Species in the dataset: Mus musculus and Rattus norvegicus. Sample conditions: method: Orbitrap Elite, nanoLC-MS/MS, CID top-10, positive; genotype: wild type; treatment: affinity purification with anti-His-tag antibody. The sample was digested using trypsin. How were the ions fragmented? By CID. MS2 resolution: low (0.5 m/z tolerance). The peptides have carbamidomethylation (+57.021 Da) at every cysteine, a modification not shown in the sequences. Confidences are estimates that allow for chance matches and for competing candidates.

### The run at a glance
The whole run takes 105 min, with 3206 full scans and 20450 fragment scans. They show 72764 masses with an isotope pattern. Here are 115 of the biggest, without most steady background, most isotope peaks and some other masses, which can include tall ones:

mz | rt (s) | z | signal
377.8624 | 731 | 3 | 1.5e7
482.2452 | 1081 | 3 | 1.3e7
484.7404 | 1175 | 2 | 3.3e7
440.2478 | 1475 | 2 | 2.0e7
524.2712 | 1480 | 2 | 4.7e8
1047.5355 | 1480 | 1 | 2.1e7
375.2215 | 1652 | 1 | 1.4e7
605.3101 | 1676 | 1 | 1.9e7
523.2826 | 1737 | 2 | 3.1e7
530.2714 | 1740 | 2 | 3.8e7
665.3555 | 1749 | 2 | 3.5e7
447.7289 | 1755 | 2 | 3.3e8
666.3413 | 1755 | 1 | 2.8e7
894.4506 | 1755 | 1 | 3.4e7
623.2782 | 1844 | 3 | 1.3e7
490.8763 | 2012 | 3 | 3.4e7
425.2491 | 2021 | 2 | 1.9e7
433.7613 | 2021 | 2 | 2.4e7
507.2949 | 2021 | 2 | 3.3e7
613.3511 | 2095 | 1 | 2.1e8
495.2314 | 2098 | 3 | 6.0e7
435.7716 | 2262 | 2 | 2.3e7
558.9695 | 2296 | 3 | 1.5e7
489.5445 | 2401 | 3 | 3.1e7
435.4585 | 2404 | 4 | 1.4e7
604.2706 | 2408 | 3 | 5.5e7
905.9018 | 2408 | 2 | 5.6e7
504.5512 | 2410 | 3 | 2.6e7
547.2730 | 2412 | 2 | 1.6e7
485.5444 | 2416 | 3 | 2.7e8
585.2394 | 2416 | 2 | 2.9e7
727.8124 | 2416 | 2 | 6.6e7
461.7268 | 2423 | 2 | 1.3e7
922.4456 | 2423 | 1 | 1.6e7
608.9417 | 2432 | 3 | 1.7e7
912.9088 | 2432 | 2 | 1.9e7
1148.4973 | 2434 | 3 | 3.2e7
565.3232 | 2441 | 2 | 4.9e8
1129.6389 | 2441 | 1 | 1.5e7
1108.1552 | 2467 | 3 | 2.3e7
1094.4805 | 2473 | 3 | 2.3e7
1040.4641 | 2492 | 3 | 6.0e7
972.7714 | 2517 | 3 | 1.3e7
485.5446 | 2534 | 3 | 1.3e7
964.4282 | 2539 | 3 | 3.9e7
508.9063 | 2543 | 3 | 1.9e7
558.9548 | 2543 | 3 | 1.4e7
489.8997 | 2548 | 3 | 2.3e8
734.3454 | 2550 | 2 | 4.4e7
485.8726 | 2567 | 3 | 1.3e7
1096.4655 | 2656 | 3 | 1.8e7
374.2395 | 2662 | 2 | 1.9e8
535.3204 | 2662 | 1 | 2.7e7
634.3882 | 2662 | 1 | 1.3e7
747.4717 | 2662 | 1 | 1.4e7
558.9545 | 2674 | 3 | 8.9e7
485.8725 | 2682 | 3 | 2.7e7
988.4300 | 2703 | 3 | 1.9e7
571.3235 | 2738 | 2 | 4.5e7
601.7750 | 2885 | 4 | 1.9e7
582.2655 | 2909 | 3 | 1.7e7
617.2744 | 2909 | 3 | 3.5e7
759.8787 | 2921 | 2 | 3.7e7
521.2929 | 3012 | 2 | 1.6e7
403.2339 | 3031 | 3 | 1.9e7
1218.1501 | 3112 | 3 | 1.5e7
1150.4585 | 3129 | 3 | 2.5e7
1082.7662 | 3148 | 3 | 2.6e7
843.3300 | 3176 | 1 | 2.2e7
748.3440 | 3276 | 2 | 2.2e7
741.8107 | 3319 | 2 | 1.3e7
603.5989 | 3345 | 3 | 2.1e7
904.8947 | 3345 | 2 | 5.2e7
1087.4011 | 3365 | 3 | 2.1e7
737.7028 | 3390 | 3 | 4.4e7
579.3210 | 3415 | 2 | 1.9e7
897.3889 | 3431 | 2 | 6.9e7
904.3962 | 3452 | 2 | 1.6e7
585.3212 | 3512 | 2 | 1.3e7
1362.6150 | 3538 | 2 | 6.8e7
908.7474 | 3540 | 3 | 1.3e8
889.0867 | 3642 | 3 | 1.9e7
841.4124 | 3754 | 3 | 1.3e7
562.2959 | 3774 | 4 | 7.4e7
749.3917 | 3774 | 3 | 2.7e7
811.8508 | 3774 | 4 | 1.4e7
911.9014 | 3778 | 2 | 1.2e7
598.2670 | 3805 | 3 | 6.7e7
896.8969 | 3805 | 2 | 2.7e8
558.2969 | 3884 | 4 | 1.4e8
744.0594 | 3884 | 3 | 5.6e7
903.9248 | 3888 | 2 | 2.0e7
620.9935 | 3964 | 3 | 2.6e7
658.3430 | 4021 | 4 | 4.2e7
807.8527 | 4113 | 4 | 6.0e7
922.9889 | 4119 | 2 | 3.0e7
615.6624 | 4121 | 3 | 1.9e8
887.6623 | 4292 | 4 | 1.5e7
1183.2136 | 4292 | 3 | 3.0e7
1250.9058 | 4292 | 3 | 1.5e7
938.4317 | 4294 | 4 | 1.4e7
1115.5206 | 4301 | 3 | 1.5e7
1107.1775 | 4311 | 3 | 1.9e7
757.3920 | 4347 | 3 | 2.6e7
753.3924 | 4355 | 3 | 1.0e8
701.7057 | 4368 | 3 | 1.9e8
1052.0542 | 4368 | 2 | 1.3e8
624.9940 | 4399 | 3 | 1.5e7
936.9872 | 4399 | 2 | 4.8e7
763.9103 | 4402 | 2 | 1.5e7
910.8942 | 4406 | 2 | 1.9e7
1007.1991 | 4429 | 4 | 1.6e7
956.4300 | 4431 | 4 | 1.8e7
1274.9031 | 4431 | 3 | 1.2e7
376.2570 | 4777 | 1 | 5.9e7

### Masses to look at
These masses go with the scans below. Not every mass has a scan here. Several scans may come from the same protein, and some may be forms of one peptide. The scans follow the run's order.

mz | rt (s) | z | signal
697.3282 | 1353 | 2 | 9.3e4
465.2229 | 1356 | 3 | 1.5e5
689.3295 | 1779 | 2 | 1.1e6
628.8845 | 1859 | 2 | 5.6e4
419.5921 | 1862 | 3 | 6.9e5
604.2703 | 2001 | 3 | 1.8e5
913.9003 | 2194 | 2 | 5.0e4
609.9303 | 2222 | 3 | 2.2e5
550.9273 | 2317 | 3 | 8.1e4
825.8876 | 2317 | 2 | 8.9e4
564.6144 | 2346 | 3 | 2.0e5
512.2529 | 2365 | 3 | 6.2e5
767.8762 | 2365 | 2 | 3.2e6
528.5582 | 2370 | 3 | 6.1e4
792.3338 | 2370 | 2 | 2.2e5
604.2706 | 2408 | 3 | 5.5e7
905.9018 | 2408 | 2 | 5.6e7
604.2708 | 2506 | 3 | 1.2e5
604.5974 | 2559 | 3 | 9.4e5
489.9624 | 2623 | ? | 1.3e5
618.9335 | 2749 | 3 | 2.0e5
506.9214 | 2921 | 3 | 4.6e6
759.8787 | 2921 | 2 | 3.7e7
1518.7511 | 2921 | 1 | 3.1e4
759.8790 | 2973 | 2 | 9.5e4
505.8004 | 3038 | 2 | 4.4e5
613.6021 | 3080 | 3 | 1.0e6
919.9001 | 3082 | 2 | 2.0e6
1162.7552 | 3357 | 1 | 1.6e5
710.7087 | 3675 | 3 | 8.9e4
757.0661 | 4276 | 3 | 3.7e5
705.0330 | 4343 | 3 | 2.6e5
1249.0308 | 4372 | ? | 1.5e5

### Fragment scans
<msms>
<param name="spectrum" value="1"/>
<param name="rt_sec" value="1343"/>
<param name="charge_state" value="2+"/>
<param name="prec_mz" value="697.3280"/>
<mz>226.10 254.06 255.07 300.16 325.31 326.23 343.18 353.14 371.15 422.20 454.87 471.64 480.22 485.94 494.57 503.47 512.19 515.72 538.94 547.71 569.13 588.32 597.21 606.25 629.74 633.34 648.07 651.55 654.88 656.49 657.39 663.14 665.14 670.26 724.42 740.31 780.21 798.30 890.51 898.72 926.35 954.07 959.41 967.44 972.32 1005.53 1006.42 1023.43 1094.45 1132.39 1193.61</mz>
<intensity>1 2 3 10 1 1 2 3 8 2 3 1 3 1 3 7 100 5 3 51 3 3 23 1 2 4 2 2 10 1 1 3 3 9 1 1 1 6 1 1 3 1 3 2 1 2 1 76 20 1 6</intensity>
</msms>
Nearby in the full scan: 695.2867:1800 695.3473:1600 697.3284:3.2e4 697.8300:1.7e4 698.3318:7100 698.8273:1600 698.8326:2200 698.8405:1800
Putative peptide: TVVAPQQTM[+15.9949]CSR (99%)
Source protein: Noelin (Olfm1, O88998)
Identified fragments: 300.16 b3; 343.18 a4; 353.14 b4-H2O; 371.15 b4; 422.20 y3; 512.19 y8^2; 547.71 y9^2; 569.13 y4; 588.32 y10-H2O^2; 597.21 y10^2; 670.26 y5; 724.42 b7; 798.30 y6; 926.35 y7; 1023.43 y8; 1094.45 y9; 1193.61 y10

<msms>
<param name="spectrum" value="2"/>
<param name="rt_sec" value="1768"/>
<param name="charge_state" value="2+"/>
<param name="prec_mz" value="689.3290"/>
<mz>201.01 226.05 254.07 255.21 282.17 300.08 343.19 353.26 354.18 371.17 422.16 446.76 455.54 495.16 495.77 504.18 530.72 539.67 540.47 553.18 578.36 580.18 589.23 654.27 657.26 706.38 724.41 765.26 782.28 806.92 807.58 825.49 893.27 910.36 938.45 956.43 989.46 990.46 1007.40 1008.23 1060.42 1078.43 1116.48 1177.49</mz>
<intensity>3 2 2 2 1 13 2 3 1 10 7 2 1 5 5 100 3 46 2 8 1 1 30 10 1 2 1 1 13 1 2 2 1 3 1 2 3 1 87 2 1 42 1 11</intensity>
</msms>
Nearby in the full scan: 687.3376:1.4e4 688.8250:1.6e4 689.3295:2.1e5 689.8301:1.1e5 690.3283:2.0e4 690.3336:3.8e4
Against scan 1, this peptide measures about 16.00 Da lighter. Recurring here: scan 1's b3, b4 and y3. Shifted by that mass: scan 1's y4 to 553.18, y5 to 654.27, y6 to 782.28, y7 to 910.36, y8 to 1007.40.
Putative peptide: TVVAPQQTMCSR (99%)
Source protein: Noelin (Olfm1, O88998)
Identified fragments: 201.01 b2; 300.08 b3; 353.26 b4-H2O; 371.17 b4; 422.16 y3; 446.76 y7-H2O^2; 495.16 y8-H2O^2; 504.18 y8^2; 530.72 y9-H2O^2; 539.67 y9^2; 553.18 y4; 589.23 y10^2; 654.27 y5; 706.38 b7-H2O; 782.28 y6; 910.36 y7; 938.45 b9-H2O; 956.43 b9; 989.46 y8-H2O; 1007.40 y8; 1008.23 y8 isotope; 1078.43 y9; 1116.48 b10; 1177.49 y10

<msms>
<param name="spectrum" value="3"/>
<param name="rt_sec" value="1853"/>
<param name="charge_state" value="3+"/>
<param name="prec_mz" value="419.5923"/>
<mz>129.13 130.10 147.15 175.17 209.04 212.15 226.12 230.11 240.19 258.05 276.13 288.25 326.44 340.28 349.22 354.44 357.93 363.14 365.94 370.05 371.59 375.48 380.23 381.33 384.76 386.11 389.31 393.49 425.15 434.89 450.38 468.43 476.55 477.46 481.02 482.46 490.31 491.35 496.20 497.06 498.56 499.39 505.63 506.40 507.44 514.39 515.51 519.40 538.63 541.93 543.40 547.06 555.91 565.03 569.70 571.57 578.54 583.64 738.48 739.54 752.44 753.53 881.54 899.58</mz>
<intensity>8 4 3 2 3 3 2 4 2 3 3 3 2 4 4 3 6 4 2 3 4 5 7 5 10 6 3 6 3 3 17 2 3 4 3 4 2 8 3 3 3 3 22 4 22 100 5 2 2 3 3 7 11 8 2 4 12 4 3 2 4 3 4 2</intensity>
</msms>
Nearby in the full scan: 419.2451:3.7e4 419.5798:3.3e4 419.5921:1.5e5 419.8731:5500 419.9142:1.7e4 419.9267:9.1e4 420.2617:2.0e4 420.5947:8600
Putative peptide: TKQLRQLLEK (99%)
Source protein: Noelin (Olfm1, O88998)
Identified fragments: 147.15 y1; 212.15 b2-H2O; 230.11 b2; 276.13 y2; 384.76 y6-H2O^2; 389.31 y3; 434.89 b7^2; 450.38 y7^2; 491.35 b8^2; 505.63 y8-H2O^2 or y8-NH3^2; 514.39 y8^2; 555.91 b9^2; 578.54 y9^2; 899.58 y7

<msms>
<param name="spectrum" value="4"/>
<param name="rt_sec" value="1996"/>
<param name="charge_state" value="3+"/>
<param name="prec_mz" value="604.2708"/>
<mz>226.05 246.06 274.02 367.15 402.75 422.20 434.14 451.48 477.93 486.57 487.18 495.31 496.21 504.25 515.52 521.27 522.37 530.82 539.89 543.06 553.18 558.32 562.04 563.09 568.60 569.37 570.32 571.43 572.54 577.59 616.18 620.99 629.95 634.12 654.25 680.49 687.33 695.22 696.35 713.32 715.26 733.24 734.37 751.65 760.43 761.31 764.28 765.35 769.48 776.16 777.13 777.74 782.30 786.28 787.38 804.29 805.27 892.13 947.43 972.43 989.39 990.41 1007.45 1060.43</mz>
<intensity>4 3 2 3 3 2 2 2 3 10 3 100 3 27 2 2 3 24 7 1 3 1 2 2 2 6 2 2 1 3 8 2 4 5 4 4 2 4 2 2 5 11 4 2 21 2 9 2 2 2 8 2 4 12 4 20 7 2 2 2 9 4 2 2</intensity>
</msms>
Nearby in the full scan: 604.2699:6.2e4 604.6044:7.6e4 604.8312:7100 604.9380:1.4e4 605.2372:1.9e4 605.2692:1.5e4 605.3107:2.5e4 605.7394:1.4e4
Relative to scan 2, the neutral mass is about 433.15 Da heavier. The peaks in common include scan 2's y3, y4, y5, y6, y8, y8^2 and y9^2. Moved by the same mass: scan 2's b2 to 634.12 (b5 here), b3 to 733.24 (b6 here), b4 to 804.29 (b7 here).
Putative peptide: CICTVVAPQQTMCSR (99%)
Source protein: Noelin (Olfm1, O88998)
Identified fragments: 246.06 a2; 274.02 b2; 402.75 b7^2; 422.20 y3; 434.14 b3; 495.31 y8-H2O^2; 504.25 y8^2; 530.82 y9-H2O^2; 539.89 y9^2; 553.18 y4; 616.18 b5-H2O; 634.12 b5; 654.25 y5; 695.22 b12^2; 715.26 b6-H2O; 733.24 b6; 734.37 b6 isotope; 760.43 y13-H2O^2; 764.28 y6-H2O; 765.35 y6-H2O isotope; 782.30 y6; 786.28 b7-H2O; 787.38 b7-H2O isotope; 804.29 b7; 805.27 b7 isotope; 989.39 y8-H2O; 990.41 y8-H2O isotope; 1007.45 y8; 1060.43 y9-H2O

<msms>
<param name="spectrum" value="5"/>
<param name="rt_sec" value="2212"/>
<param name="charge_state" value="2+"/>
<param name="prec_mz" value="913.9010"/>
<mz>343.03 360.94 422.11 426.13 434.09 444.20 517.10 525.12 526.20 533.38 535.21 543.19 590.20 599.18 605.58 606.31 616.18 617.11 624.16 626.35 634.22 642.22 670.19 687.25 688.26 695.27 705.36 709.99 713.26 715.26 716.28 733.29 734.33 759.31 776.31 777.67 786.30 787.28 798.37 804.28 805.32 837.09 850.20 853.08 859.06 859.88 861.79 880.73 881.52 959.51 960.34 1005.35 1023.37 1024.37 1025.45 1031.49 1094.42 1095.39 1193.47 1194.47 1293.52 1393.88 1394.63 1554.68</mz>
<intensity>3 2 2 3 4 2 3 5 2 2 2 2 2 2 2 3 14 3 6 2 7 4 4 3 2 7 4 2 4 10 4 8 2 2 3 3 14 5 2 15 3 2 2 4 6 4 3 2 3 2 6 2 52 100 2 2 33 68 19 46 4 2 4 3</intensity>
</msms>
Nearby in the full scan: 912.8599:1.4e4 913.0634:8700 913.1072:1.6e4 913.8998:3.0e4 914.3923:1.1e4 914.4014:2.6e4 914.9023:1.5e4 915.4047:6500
Relative to scan 4, this peptide measures about 16.00 Da heavier. The peaks in common include that scan's b3, b5, b6, b7 and y3. Shifted by that mass: that scan's y5 to 670.19, y6 to 798.37, y8 to 1023.37.
Putative peptide: CICTVVAPQQTM[+15.9949]CSR (99%)
Source protein: Noelin (Olfm1, O88998)
Identified fragments: 422.11 y3; 434.09 b3; 517.10 b4-H2O; 535.21 b4; 606.31 a5; 616.18 b5-H2O; 617.11 b5-H2O isotope; 634.22 b5; 670.19 y5; 705.36 a6; 715.26 b6-H2O; 733.29 b6; 734.33 b6 isotope; 776.31 a7; 786.30 b7-H2O; 787.28 b7-H2O isotope; 798.37 y6; 804.28 b7; 805.32 b7 isotope; 1005.35 y8-H2O; 1023.37 y8; 1094.42 y9; 1193.47 y10

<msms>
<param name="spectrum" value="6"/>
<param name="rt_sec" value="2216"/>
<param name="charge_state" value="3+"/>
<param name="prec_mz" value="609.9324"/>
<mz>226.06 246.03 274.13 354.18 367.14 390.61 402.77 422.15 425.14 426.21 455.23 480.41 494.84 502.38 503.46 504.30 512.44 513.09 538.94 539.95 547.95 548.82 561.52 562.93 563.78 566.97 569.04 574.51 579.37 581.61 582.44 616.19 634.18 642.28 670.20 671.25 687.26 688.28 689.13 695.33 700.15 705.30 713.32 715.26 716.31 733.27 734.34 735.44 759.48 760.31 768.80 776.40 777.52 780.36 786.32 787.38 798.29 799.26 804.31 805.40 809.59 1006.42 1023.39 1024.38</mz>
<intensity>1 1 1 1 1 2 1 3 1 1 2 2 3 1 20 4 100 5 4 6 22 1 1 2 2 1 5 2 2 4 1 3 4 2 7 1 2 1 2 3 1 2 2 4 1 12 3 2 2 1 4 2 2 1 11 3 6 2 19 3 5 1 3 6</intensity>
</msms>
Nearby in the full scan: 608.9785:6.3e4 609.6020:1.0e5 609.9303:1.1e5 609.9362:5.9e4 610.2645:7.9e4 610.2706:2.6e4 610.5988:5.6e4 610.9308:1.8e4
Putative peptide: CICTVVAPQQTM[+15.9949]CSR via the M+1 peak (60%); else CICTVVAPQ[+0.9840]QTM[+15.9949]CSR (20%); else CICTVVAPQQ[+0.9840]TM[+15.9949]CSR (5%)
Source protein: Noelin (Olfm1, O88998)
Identified fragments for the leading candidate: 422.15 y3; 503.46 y8-H2O^2 or y8-NH3^2; 512.44 y8^2; 547.95 y9^2; 569.04 y4; 579.37 b10^2; 616.19 b5-H2O; 634.18 b5; 670.20 y5; 671.25 y5 isotope; 715.26 b6-H2O; 716.31 b6-H2O isotope; 733.27 b6; 734.34 b6 isotope; 786.32 b7-H2O; 787.38 b7-H2O isotope; 798.29 y6; 799.26 y6 isotope; 804.31 b7; 805.40 b7 isotope; 1023.39 y8

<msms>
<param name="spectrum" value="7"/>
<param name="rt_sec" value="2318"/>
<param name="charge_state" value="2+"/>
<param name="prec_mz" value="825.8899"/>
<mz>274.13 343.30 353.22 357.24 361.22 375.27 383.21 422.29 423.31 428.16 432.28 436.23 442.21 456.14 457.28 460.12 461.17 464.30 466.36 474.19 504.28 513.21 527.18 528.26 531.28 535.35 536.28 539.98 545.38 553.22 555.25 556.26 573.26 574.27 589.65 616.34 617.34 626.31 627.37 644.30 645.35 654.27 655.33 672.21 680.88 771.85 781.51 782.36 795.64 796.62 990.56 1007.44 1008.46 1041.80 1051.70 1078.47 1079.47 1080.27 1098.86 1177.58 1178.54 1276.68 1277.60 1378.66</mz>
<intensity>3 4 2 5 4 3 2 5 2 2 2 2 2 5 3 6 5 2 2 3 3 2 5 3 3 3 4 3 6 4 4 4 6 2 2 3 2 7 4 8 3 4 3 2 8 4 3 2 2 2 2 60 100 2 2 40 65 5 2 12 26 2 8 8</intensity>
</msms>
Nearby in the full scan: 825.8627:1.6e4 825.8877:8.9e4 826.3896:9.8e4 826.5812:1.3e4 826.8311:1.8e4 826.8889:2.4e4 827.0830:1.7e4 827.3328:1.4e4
Compared with scan 4, the neutral mass is about 160.03 Da lighter. The peaks in common include that scan's y3, y4, y5, y6, y8 and y8^2. Shifted by that mass: that scan's b3 to 274.13 (b2 here), b5 to 474.19 (b4 here), b6 to 573.26 (b5 here), b7 to 644.30 (b6 here).
Putative peptide: ICTVVAPQQTMCSR (99%)
Source protein: Noelin (Olfm1, O88998)
Identified fragments: 274.13 b2; 357.24 b3-H2O; 375.27 b3; 422.29 y3; 423.31 y3 isotope; 456.14 b4-H2O; 474.19 b4; 504.28 y8^2; 536.28 y4-NH3; 545.38 a5; 553.22 y4; 555.25 b5-H2O; 573.26 b5; 574.27 b5 isotope; 616.34 a6; 626.31 b6-H2O; 627.37 b6-H2O isotope; 644.30 b6; 645.35 b6 isotope; 654.27 y5; 782.36 y6; 1007.44 y8; 1078.47 y9; 1177.58 y10; 1276.68 y11

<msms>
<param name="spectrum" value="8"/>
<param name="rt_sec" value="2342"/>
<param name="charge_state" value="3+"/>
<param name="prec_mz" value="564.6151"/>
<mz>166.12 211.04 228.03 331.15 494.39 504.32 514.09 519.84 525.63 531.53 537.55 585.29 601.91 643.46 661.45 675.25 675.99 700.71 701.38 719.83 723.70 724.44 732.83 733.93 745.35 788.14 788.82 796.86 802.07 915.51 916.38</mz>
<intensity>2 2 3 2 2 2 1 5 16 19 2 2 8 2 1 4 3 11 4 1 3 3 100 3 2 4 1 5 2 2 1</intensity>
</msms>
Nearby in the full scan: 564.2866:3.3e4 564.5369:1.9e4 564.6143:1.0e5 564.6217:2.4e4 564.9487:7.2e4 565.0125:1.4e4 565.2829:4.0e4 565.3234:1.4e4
Putative peptide: VQN[+0.9840]M[+15.9949]SQSIEVLDRR (80%); else VQNM[+15.9949]SQ[+0.9840]SIEVLDRR (10%)
The peaks do not settle the modification site.
Source protein: Noelin (Olfm1, O88998)
Identified fragments for the leading candidate: 228.03 b2; 331.15 y2; 525.63 y13-H2O^3; 531.53 y13^3; 601.91 y10^2; 675.25 y11^2; 732.83 y12^2; 796.86 y13^2

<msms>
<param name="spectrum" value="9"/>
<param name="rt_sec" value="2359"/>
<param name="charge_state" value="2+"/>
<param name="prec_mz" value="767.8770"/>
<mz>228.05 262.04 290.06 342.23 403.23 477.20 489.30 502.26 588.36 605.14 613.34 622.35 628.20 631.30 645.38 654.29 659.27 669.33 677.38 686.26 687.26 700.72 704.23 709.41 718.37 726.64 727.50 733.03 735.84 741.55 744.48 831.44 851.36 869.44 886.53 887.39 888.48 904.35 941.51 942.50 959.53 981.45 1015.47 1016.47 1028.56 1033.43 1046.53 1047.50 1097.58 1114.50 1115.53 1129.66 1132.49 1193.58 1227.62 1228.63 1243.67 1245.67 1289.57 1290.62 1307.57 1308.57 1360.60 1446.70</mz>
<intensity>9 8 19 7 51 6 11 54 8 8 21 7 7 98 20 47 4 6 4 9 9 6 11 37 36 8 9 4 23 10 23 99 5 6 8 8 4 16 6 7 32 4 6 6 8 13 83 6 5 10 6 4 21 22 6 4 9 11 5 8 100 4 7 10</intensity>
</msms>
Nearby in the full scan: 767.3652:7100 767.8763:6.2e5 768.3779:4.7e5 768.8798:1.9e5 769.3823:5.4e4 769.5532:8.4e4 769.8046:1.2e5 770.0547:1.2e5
Putative peptide: VQNM[+15.9949]SQSIEVLDR (99%)
Source protein: Noelin (Olfm1, O88998)
Identified fragments: 228.05 b2; 290.06 y2; 342.23 b3; 403.23 y3; 489.30 b4; 502.26 y4; 588.36 y10-H2O^2; 613.34 y5-H2O; 631.30 y5; 645.38 y11-H2O^2; 654.29 y11^2; 686.26 b6-H2O; 704.23 b6; 709.41 y12-H2O^2; 718.37 y12^2; 744.48 y6; 831.44 y7; 886.53 b8-H2O; 904.35 b8; 941.51 y8-H2O; 942.50 y8-NH3; 959.53 y8; 1015.47 b9-H2O; 1028.56 y9-H2O; 1033.43 b9; 1046.53 y9; 1047.50 y9 isotope; 1114.50 b10-H2O; 1132.49 b10; 1193.58 y10; 1227.62 b11-H2O; 1245.67 b11; 1289.57 y11-H2O; 1290.62 y11-NH3; 1307.57 y11; 1308.57 y11 isotope; 1360.60 b12

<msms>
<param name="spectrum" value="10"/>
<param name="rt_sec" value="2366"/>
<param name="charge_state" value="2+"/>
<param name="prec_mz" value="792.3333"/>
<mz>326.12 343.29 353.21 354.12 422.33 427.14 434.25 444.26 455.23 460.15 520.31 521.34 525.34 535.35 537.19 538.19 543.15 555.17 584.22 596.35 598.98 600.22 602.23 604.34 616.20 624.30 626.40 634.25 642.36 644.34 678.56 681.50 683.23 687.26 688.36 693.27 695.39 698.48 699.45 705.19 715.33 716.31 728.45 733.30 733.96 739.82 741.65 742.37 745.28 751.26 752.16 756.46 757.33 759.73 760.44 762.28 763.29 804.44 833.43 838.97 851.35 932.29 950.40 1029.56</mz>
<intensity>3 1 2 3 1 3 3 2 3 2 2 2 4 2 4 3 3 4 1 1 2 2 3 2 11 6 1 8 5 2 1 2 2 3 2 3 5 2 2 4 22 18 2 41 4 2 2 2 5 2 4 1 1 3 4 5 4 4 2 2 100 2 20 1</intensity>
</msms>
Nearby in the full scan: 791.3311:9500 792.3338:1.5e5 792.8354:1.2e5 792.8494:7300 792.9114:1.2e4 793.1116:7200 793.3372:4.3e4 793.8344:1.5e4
Against scan 5, this peptide measures about 243.14 Da lighter. Shared peaks include that scan's b3, b5, b6 and b7. Shifted by that mass: that scan's y5 to 427.14 (y3 here), y6 to 555.17 (y4 here), y9 to 851.35 (y7 here), y10 to 950.40 (y8 here).
Putative peptide: CICTVVAPQQTM[+15.9949]C (99%)
Source protein: Noelin (Olfm1, O88998)
Identified fragments: 326.12 y2; 427.14 y3; 434.25 b3; 537.19 y4-H2O; 555.17 y4; 616.20 b5-H2O; 634.25 b5; 715.33 b6-H2O; 733.30 b6; 762.28 y6-H2O; 804.44 b7; 851.35 y7; 950.40 y8

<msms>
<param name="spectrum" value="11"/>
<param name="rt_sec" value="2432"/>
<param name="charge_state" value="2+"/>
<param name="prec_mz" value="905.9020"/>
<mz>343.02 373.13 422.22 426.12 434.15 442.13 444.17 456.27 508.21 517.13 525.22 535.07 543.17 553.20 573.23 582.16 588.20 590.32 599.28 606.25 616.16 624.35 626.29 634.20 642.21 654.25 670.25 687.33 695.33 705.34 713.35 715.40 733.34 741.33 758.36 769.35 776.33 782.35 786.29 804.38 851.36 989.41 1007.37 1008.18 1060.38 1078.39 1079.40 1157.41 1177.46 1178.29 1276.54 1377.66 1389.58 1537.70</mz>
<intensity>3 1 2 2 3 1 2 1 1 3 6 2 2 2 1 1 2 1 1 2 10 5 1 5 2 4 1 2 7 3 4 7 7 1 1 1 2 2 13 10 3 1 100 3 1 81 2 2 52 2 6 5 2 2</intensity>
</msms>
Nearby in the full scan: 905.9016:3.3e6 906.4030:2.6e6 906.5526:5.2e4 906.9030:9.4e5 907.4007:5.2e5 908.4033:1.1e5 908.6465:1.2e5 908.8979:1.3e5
The same neutral mass as scan 4, in a different charge state, but 7 min later. Recurring here: scan 4's b5, b6, b7, y3, y4, y5, y6 and y8.
Putative peptide: CICTVVAPQQTMCSR (99%)
Source protein: Noelin (Olfm1, O88998)
Identified fragments: 422.22 y3; 434.15 b3; 517.13 b4-H2O; 553.20 y4; 616.16 b5-H2O; 634.20 b5; 654.25 y5; 705.34 a6; 715.40 b6-H2O; 733.34 b6; 782.35 y6; 786.29 b7-H2O; 804.38 b7; 989.41 y8-H2O; 1007.37 y8; 1008.18 y8 isotope; 1078.39 y9; 1079.40 y9 isotope; 1157.41 b10; 1177.46 y10; 1178.29 y10 isotope; 1276.54 y11; 1377.66 y12; 1389.58 b12

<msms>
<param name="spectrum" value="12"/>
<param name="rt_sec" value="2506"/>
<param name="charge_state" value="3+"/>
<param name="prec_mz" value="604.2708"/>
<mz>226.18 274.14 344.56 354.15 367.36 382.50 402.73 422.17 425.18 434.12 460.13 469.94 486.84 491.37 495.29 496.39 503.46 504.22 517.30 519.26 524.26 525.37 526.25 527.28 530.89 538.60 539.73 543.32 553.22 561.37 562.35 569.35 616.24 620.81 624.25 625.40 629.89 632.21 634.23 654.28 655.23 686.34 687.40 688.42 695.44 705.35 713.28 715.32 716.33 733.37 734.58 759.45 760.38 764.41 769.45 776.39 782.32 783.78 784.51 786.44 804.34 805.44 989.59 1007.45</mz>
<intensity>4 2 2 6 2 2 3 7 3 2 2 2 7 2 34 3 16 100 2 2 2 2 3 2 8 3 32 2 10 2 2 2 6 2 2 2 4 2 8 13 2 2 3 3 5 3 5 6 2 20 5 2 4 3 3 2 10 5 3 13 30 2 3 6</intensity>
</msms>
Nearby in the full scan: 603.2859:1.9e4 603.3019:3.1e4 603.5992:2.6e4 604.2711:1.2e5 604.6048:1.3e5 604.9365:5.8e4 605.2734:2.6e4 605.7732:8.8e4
Same precursor as scan 4, but 8 min later. Shared peaks include scan 4's b12^2, y3, y4, y5, y6, y8, y8^2 and y9^2.
Putative peptide: CICTVVAPQQTMCSR (99%)
Source protein: Noelin (Olfm1, O88998)
Identified fragments: 402.73 b7^2; 422.17 y3; 434.12 b3; 495.29 y8-H2O^2; 504.22 y8^2; 530.89 y9-H2O^2; 539.73 y9^2; 553.22 y4; 616.24 b5-H2O; 634.23 b5; 654.28 y5; 655.23 y5 isotope; 695.44 b12^2; 705.35 a6; 715.32 b6-H2O; 716.33 b6-H2O isotope; 733.37 b6; 764.41 y6-H2O; 769.45 y13^2; 782.32 y6; 786.44 b7-H2O; 804.34 b7; 805.44 b7 isotope; 1007.45 y8

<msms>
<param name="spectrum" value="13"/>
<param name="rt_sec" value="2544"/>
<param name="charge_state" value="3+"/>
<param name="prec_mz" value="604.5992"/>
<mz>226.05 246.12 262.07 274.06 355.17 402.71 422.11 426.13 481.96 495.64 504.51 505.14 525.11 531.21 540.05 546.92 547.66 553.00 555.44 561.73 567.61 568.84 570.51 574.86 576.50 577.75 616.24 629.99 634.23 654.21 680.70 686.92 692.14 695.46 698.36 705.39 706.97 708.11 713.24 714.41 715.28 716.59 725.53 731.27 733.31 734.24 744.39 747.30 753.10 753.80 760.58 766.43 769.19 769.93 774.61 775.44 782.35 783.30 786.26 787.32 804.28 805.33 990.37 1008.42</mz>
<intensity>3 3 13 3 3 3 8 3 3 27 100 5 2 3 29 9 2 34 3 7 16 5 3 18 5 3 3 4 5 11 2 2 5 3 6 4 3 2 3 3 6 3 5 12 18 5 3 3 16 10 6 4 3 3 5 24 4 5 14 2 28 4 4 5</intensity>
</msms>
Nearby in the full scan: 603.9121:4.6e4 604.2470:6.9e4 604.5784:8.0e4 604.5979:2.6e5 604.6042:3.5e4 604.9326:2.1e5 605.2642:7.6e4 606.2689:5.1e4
Against scan 4, the neutral mass is about 0.99 Da heavier. Recurring here: that scan's b5, b6, b7, y3, y4, y5, y8^2 and y9^2.
Putative peptide: CICTVVAPQQ[+0.9840]TMCSR (65%); else CICTVVAPQ[+0.9840]QTMCSR (35%)
The peaks do not settle the modification site.
Source protein: Noelin (Olfm1, O88998)
Identified fragments for the leading candidate: 246.12 a2; 262.07 y2; 274.06 b2; 422.11 y3; 495.64 y8-H2O^2; 504.51 y8^2; 540.05 y9^2; 553.00 y4; 616.24 b5-H2O; 634.23 b5; 654.21 y5; 715.28 b6-H2O; 733.31 b6; 734.24 b6 isotope; 769.93 y13^2; 783.30 y6; 786.26 b7-H2O; 787.32 b7-H2O isotope; 804.28 b7; 805.33 b7 isotope; 990.37 y8-H2O; 1008.42 y8

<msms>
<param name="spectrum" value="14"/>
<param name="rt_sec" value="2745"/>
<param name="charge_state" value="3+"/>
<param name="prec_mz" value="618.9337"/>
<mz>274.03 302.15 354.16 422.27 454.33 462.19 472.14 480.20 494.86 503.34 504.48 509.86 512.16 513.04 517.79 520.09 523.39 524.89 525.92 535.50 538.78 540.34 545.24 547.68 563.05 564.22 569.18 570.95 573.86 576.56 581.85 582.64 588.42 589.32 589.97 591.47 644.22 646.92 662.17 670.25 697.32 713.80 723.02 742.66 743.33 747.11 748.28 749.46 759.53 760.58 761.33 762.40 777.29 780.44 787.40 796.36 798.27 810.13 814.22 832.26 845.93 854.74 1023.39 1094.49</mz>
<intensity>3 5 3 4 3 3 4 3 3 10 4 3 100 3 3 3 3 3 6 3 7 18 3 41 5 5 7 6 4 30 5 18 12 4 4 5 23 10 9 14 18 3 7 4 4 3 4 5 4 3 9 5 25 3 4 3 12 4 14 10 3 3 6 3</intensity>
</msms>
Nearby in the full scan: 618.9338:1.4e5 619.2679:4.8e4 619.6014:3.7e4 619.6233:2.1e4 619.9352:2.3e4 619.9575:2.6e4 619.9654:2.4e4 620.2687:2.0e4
Relative to scan 5, the neutral mass is about 27.99 Da heavier. Shared peaks include scan 5's y3, y5, y6, y8 and y9. Moved by the same mass: scan 5's b3 to 462.19, b5 to 662.17, b6 to 761.33, b7 to 832.26.
Putative peptide: [+27.9949]-CICTVVAPQQTM[+15.9949]CSR (90%)
Source protein: Noelin (Olfm1, O88998)
Identified fragments: 302.15 b2; 422.27 y3; 462.19 b3; 503.34 y8-H2O^2; 512.16 y8^2; 547.68 y9^2; 569.18 y4; 588.42 y10-H2O^2; 644.22 b5-H2O or b11^2; 646.92 y11^2; 662.17 b5; 670.25 y5; 697.32 y12^2; 743.33 b6-H2O; 761.33 b6; 762.40 b6 isotope; 777.29 y13^2; 798.27 y6; 814.22 b7-H2O; 832.26 b7; 1023.39 y8; 1094.49 y9

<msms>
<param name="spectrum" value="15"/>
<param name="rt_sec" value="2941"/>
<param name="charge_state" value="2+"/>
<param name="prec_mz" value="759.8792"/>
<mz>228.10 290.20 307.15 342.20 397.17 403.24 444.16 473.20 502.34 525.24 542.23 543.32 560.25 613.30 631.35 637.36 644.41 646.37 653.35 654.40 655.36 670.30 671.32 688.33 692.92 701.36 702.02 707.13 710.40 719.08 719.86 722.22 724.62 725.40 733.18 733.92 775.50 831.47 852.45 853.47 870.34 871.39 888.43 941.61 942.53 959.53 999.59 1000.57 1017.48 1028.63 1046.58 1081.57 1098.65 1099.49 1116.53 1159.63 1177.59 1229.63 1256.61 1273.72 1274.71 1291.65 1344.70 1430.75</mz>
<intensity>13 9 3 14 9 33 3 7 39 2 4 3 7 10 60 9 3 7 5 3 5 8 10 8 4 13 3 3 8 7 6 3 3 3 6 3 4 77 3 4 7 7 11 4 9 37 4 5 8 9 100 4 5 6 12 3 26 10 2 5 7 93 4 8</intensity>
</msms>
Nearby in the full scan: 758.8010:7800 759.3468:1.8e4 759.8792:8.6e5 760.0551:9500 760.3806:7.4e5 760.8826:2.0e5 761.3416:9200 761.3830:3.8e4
Compared with scan 9, this peptide measures about 16.00 Da lighter. The peaks in common include that scan's b3, y2, y3, y4, y5, y7, y8 and y9. Moved by the same mass: scan 9's b4 to 473.20, b6 to 688.33, b8 to 888.43, b9 to 1017.48, b10 to 1116.53.
Putative peptide: VQNMSQSIEVLDR (99%)
Source protein: Noelin (Olfm1, O88998)
Identified fragments: 228.10 b2; 290.20 y2; 342.20 b3; 403.24 y3; 473.20 b4; 502.34 y4; 542.23 b5-H2O; 560.25 b5; 613.30 y5-H2O; 631.35 y5; 637.36 y11-H2O^2; 646.37 y11^2; 670.30 b6-H2O; 671.32 b6-NH3; 688.33 b6; 701.36 y12-H2O^2; 710.40 y12^2; 775.50 b7; 831.47 y7; 870.34 b8-H2O; 888.43 b8; 941.61 y8-H2O; 942.53 y8-NH3; 959.53 y8; 999.59 b9-H2O; 1000.57 b9-NH3; 1017.48 b9; 1028.63 y9-H2O; 1046.58 y9; 1098.65 b10-H2O; 1099.49 b10-NH3; 1116.53 b10; 1159.63 y10-H2O; 1177.59 y10; 1229.63 b11; 1273.72 y11-H2O; 1274.71 y11-NH3; 1291.65 y11; 1344.70 b12

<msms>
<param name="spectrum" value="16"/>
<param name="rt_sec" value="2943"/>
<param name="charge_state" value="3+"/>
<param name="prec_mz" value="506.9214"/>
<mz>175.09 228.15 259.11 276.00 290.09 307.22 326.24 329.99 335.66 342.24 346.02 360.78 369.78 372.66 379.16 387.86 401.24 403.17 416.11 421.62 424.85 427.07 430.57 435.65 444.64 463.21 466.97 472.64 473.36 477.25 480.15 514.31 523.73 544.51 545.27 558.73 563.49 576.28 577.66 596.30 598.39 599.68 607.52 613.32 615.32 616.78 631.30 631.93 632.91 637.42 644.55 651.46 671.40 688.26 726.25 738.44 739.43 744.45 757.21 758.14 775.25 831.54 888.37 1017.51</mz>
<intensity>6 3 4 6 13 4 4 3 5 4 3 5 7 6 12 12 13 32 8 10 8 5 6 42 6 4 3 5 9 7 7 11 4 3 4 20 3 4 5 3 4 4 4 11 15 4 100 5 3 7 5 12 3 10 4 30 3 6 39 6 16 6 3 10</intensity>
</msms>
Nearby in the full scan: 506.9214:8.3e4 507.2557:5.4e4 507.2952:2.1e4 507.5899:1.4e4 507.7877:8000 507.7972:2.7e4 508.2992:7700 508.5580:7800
Same neutral mass as scan 15, in a different charge state and at about the same time. The peaks in common include that scan's b6, b7, b8, b9, y2, y3, y5 and y7.
Putative peptide: VQNMSQSIEVLDR (99%)
Source protein: Noelin (Olfm1, O88998)
Identified fragments: 175.09 y1; 228.15 b2; 290.09 y2; 342.24 b3; 372.66 y6^2; 379.16 b7-H2O^2; 403.17 y3; 435.65 b8-H2O^2; 444.64 b8^2; 523.73 y9^2; 558.73 b10^2; 613.32 y5-H2O; 615.32 b11^2; 631.30 y5; 688.26 b6; 744.45 y6; 775.25 b7; 831.54 y7; 888.37 b8; 1017.51 b9

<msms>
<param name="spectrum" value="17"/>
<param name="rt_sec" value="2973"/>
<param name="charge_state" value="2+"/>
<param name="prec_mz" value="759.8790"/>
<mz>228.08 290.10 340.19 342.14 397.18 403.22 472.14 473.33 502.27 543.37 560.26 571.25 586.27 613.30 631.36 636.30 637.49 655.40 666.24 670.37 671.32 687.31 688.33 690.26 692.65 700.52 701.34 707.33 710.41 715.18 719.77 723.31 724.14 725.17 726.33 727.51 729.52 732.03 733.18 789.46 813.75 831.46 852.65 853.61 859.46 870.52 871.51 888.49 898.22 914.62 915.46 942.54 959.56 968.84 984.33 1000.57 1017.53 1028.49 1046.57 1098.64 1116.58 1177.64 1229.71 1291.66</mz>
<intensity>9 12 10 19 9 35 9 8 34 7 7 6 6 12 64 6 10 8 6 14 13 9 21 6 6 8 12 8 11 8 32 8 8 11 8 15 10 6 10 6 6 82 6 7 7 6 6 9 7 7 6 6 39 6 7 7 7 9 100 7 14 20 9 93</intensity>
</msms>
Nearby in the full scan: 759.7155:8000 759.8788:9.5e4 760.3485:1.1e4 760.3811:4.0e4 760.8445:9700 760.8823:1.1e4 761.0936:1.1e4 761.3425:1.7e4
Same precursor as scan 15. The peaks in common include scan 15's y4, y5, y7, y8, y9, y10, y11 and y12^2.
Putative peptide: VQNMSQSIEVLDR (99%)
Source protein: Noelin (Olfm1, O88998)
Identified fragments: 228.08 b2; 290.10 y2; 342.14 b3; 403.22 y3; 502.27 y4; 543.37 b5-NH3; 560.26 b5; 613.30 y5-H2O; 631.36 y5; 637.49 y11-H2O^2; 670.37 b6-H2O; 688.33 b6; 701.34 y12-H2O^2; 710.41 y12^2; 727.51 y6-NH3; 831.46 y7; 870.52 b8-H2O; 888.49 b8; 942.54 y8-NH3; 959.56 y8; 1000.57 b9-NH3; 1017.53 b9; 1028.49 y9-H2O; 1046.57 y9; 1098.64 b10-H2O; 1116.58 b10; 1177.64 y10; 1229.71 b11; 1291.66 y11

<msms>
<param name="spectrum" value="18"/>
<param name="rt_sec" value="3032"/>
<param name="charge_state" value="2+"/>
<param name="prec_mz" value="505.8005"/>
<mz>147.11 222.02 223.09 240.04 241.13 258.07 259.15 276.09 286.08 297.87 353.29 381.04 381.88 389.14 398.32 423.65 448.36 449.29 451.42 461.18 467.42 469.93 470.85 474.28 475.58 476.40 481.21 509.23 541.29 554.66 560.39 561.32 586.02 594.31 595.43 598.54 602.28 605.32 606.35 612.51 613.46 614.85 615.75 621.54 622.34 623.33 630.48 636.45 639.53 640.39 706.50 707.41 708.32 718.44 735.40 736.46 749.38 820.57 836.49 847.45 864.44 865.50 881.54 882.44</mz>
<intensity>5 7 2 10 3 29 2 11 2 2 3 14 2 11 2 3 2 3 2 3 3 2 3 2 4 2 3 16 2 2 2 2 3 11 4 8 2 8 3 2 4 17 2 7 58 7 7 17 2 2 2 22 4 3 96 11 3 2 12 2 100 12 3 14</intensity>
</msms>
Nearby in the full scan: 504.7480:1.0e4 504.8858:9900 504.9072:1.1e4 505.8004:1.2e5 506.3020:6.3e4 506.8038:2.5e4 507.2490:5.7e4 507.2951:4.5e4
Against scan 3, the neutral mass is about 246.17 Da lighter. Recurring here: scan 3's y1, y2 and y3.
Putative peptide: [-17.0265]-QLRQLLEK (98%)
Source protein: Noelin (Olfm1, O88998) (or a close relative)
Identified fragments: 147.11 y1; 258.07 y2-H2O; 276.09 y2; 353.29 a3; 381.04 b3; 381.88 b3 isotope; 389.14 y3; 481.21 a4; 509.23 b4; 594.31 a5; 605.32 b5-NH3; 606.35 b5-NH3 isotope; 622.34 b5; 623.33 b5 isotope; 630.48 y5; 707.41 a6; 718.44 b6-NH3; 735.40 b6; 736.46 b6 isotope; 836.49 a7; 847.45 b7-NH3; 864.44 b7; 865.50 b7 isotope; 881.54 y7-H2O; 882.44 y7-NH3

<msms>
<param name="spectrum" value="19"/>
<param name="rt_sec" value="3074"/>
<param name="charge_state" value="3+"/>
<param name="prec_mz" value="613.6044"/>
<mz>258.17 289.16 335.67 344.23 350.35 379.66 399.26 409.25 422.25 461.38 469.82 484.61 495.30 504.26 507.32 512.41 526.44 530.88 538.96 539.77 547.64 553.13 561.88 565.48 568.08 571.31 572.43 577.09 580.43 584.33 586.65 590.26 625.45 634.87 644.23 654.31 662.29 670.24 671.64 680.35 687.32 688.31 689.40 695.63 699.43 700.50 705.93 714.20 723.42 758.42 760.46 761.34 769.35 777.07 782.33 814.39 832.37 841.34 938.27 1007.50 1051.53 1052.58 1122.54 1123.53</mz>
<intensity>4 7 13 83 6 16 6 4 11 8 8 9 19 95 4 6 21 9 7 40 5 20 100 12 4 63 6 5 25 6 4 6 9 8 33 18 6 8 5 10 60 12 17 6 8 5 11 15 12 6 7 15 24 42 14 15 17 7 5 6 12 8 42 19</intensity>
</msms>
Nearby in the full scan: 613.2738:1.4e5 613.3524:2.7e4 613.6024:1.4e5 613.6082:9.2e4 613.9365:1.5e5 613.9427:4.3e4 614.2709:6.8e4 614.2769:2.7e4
Compared with scan 14, the neutral mass is about 15.99 Da lighter. Shared peaks include scan 14's b5, b6, b7 and y3. Shifted by that mass, divided by the ion's charge: scan 14's y4 to 553.13, y5 to 654.31, y6 to 782.33, y8 to 1007.50, y8^2 to 504.26.
Putative peptide: [+27.9949]-CICTVVAPQQTMCSR (80%)
Source protein: Noelin (Olfm1, O88998), if the peptide is right
Identified fragments: 422.25 y3; 495.30 y8-H2O^2; 504.26 y8^2; 530.88 y9-H2O^2; 539.77 y9^2; 553.13 y4; 580.43 y10-H2O^2; 584.33 b10-H2O^2; 634.87 b11-H2O^2; 644.23 b5-H2O or b11^2; 654.31 y5; 662.29 b5; 680.35 y12-H2O^2; 689.40 y12^2; 760.46 y13-H2O^2; 761.34 b6; 769.35 y13^2; 782.33 y6; 814.39 b7-H2O; 832.37 b7; 1007.50 y8

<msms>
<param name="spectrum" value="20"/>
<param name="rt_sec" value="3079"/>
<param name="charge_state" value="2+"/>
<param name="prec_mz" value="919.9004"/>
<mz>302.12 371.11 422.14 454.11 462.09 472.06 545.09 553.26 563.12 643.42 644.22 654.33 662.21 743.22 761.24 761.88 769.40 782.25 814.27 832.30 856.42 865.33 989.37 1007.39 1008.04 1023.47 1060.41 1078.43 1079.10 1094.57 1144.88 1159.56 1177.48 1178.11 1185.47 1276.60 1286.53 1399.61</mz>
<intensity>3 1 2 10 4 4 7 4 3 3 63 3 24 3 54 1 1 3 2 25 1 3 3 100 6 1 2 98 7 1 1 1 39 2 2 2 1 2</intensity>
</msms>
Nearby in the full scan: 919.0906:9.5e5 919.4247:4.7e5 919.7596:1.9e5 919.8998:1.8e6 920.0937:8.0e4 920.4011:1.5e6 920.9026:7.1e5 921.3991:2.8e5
Against scan 14, this peptide measures about 15.99 Da lighter. Shared peaks include scan 14's b2, b3, b5, b6, b7 and y3. Moved by the same mass: that scan's y4 to 553.26, y5 to 654.33, y6 to 782.25, y8 to 1007.39, y9 to 1078.43.
Putative peptide: [+27.9949]-CICTVVAPQQTMCSR (90%)
Source protein: Noelin (Olfm1, O88998)
Identified fragments: 302.12 b2; 422.14 y3; 462.09 b3; 545.09 b4-H2O; 553.26 y4; 563.12 b4; 644.22 b5-H2O; 654.33 y5; 662.21 b5; 743.22 b6-H2O; 761.24 b6; 782.25 y6; 814.27 b7-H2O; 832.30 b7; 989.37 y8-H2O; 1007.39 y8; 1060.41 y9-H2O; 1078.43 y9; 1177.48 y10; 1185.47 b10; 1276.60 y11; 1286.53 b11; 1399.61 b12-H2O

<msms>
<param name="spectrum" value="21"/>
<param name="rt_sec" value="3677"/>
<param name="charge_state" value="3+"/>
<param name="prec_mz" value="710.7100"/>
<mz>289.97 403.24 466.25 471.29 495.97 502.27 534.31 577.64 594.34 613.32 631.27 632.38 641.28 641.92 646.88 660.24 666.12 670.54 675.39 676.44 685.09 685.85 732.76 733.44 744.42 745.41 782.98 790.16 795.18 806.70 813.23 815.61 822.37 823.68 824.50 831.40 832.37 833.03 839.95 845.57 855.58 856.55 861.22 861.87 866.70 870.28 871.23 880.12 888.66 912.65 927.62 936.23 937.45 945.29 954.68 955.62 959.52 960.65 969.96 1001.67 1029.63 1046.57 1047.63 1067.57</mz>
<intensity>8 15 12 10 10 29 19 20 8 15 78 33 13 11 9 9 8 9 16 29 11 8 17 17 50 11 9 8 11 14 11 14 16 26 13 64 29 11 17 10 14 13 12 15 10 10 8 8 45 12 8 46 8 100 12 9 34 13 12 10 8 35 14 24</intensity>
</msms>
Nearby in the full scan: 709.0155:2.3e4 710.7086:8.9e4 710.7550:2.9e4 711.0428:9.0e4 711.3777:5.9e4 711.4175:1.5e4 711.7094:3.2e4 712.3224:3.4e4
Relative to scan 15, this peptide measures about 611.36 Da heavier. The peaks in common include that scan's y3, y4, y5, y7, y8 and y9.
Putative peptide: QLLEKVQNMSQSIEVLDR (99%)
Source protein: Noelin (Olfm1, O88998)
Identified fragments: 403.24 y3; 466.25 b4-H2O; 502.27 y4; 594.34 b5-H2O; 613.32 y5-H2O; 631.27 y5; 632.38 y5 isotope; 744.42 y6; 745.41 y6 isotope; 831.40 y7; 832.37 y7 isotope; 855.58 b15-H2O^2; 888.66 y15^2; 945.29 y16^2; 959.52 y8; 960.65 y8 isotope; 1001.67 y17^2; 1046.57 y9; 1047.63 y9 isotope

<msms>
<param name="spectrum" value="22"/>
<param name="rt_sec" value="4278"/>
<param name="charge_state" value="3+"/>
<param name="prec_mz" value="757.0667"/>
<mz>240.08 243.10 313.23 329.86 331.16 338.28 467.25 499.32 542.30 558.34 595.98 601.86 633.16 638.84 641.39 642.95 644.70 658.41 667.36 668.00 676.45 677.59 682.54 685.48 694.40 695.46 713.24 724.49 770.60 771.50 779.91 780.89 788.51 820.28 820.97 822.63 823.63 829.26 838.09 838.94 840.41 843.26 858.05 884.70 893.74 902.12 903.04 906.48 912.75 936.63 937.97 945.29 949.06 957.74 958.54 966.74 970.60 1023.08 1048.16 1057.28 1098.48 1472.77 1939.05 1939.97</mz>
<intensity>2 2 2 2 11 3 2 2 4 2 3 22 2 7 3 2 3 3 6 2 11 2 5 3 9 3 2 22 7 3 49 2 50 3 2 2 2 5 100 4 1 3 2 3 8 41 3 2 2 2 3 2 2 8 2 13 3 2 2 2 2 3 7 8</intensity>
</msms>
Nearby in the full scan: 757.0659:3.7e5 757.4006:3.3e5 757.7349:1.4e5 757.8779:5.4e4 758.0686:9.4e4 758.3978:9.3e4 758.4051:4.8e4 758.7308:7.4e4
Putative peptide: [-17.0265]-QLLEKVQNMSQSIEVLDRR (99%)
Source protein: Noelin (Olfm1, O88998)
Identified fragments: 313.23 y2-H2O; 331.16 y2; 338.28 b3; 467.25 b4; 542.30 y4-NH3; 601.86 y10^2 or y15^3; 641.39 y5-NH3; 644.70 y16^3; 658.41 y5; 667.36 y11^2; 676.45 b6-H2O or b12-H2O^2; 682.54 y17^3; 685.48 b12^2; 694.40 b6; 695.46 b6 isotope; 724.49 y12^2; 788.51 y13^2; 822.63 b7; 838.09 y14^2; 893.74 y15-NH3^2; 902.12 y15^2; 912.75 b16^2; 936.63 b8; 966.74 y16^2; 1048.16 b18^2; 1939.05 b17; 1939.97 b17 isotope

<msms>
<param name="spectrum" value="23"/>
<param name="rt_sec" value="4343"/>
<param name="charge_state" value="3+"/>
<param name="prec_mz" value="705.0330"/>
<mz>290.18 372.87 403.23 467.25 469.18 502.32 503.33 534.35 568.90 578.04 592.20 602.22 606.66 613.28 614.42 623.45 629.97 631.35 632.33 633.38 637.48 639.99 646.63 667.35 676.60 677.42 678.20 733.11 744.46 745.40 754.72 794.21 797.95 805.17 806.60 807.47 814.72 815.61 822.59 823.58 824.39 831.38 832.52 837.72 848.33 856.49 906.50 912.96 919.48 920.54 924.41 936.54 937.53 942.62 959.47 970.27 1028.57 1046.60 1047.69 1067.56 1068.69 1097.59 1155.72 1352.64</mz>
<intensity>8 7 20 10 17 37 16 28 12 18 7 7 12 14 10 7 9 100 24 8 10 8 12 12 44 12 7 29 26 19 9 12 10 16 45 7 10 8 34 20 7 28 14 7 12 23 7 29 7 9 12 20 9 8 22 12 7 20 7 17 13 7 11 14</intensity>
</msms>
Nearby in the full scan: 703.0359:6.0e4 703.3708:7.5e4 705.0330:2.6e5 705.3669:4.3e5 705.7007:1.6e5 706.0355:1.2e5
Against scan 21, this peptide measures about 17.03 Da lighter. The peaks in common include scan 21's y3, y4, y5, y6, y7, y8 and y9.
Putative peptide: [-17.0265]-QLLEKVQNMSQSIEVLDR (99%)
Source protein: Noelin (Olfm1, O88998)
Identified fragments: 290.18 y2; 372.87 y6^2; 403.23 y3; 467.25 b4; 502.32 y4; 503.33 y4 isotope; 534.35 b9^2; 568.90 b10-H2O^2; 578.04 b10^2; 631.35 y5; 632.33 y5 isotope; 637.48 y11-H2O^2; 646.63 y11^2; 676.60 b12-H2O^2; 733.11 b13-H2O^2; 744.46 y6; 806.60 b14^2; 822.59 b7; 823.58 b7 isotope; 831.38 y7; 832.52 y7 isotope; 912.96 b16^2; 919.48 b8-NH3; 936.54 b8; 937.53 b8 isotope; 959.47 y8; 970.27 b17^2; 1028.57 y9-H2O; 1046.60 y9; 1047.69 y9 isotope; 1067.56 b9; 1068.69 b9 isotope; 1352.64 b12-NH3

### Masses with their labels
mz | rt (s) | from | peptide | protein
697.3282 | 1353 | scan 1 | TVVAPQQTM[+15.9949]CSR | Olfm1
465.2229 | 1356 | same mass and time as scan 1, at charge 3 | TVVAPQQTM[+15.9949]CSR | Olfm1
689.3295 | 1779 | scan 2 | TVVAPQQTMCSR | Olfm1
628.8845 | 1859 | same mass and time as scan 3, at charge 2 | TKQLRQLLEK | Olfm1
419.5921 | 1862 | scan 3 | TKQLRQLLEK | Olfm1
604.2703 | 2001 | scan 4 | CICTVVAPQQTMCSR | Olfm1
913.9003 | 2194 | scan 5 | CICTVVAPQQTM[+15.9949]CSR | Olfm1
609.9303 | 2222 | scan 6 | CICTVVAPQQTM[+15.9949]CSR via the M+1 peak (modification uncertain) | Olfm1
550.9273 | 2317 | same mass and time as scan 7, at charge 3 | ICTVVAPQQTMCSR | Olfm1
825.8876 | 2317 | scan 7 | ICTVVAPQQTMCSR | Olfm1
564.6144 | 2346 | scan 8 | VQN[+0.9840]M[+15.9949]SQSIEVLDRR (site uncertain) | Olfm1
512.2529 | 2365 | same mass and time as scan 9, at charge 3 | VQNM[+15.9949]SQSIEVLDR | Olfm1
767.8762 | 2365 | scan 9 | VQNM[+15.9949]SQSIEVLDR | Olfm1
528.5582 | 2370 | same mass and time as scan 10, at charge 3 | CICTVVAPQQTM[+15.9949]C | Olfm1
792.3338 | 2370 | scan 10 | CICTVVAPQQTM[+15.9949]C | Olfm1
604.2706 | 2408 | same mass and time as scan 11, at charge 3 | CICTVVAPQQTMCSR | Olfm1
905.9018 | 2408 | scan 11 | CICTVVAPQQTMCSR | Olfm1
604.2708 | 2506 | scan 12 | CICTVVAPQQTMCSR | Olfm1
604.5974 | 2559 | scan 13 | CICTVVAPQQ[+0.9840]TMCSR (site uncertain) | Olfm1
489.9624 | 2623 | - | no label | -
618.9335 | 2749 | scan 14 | [+27.9949]-CICTVVAPQQTM[+15.9949]CSR | Olfm1
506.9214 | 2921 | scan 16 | VQNMSQSIEVLDR | Olfm1
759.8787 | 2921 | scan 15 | VQNMSQSIEVLDR | Olfm1
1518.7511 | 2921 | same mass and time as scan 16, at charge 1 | VQNMSQSIEVLDR | Olfm1
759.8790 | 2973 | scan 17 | VQNMSQSIEVLDR | Olfm1
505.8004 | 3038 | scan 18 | [-17.0265]-QLRQLLEK | Olfm1 (or a close relative)
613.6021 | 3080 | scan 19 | [+27.9949]-CICTVVAPQQTMCSR (uncertain) | Olfm1, if the peptide is right
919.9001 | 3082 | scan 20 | [+27.9949]-CICTVVAPQQTMCSR | Olfm1
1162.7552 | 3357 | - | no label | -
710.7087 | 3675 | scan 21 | QLLEKVQNMSQSIEVLDR | Olfm1
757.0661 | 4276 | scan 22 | [-17.0265]-QLLEKVQNMSQSIEVLDRR | Olfm1
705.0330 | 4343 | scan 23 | [-17.0265]-QLLEKVQNMSQSIEVLDR | Olfm1
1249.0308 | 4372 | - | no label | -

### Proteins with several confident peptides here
- Scans 1, 2, 3, 4, 5, 6, 7, 8, 9, 10, 11, 12, 13, 14, 15, 16, 17, 18, 20, 21, 22 and 23: 10 peptides of Noelin (Olfm1, O88998). These scans cover residues 73-87 and 91-114 of its 485 residues. 1 of the peptides could also come from a close relative. Scan 19 may belong here too.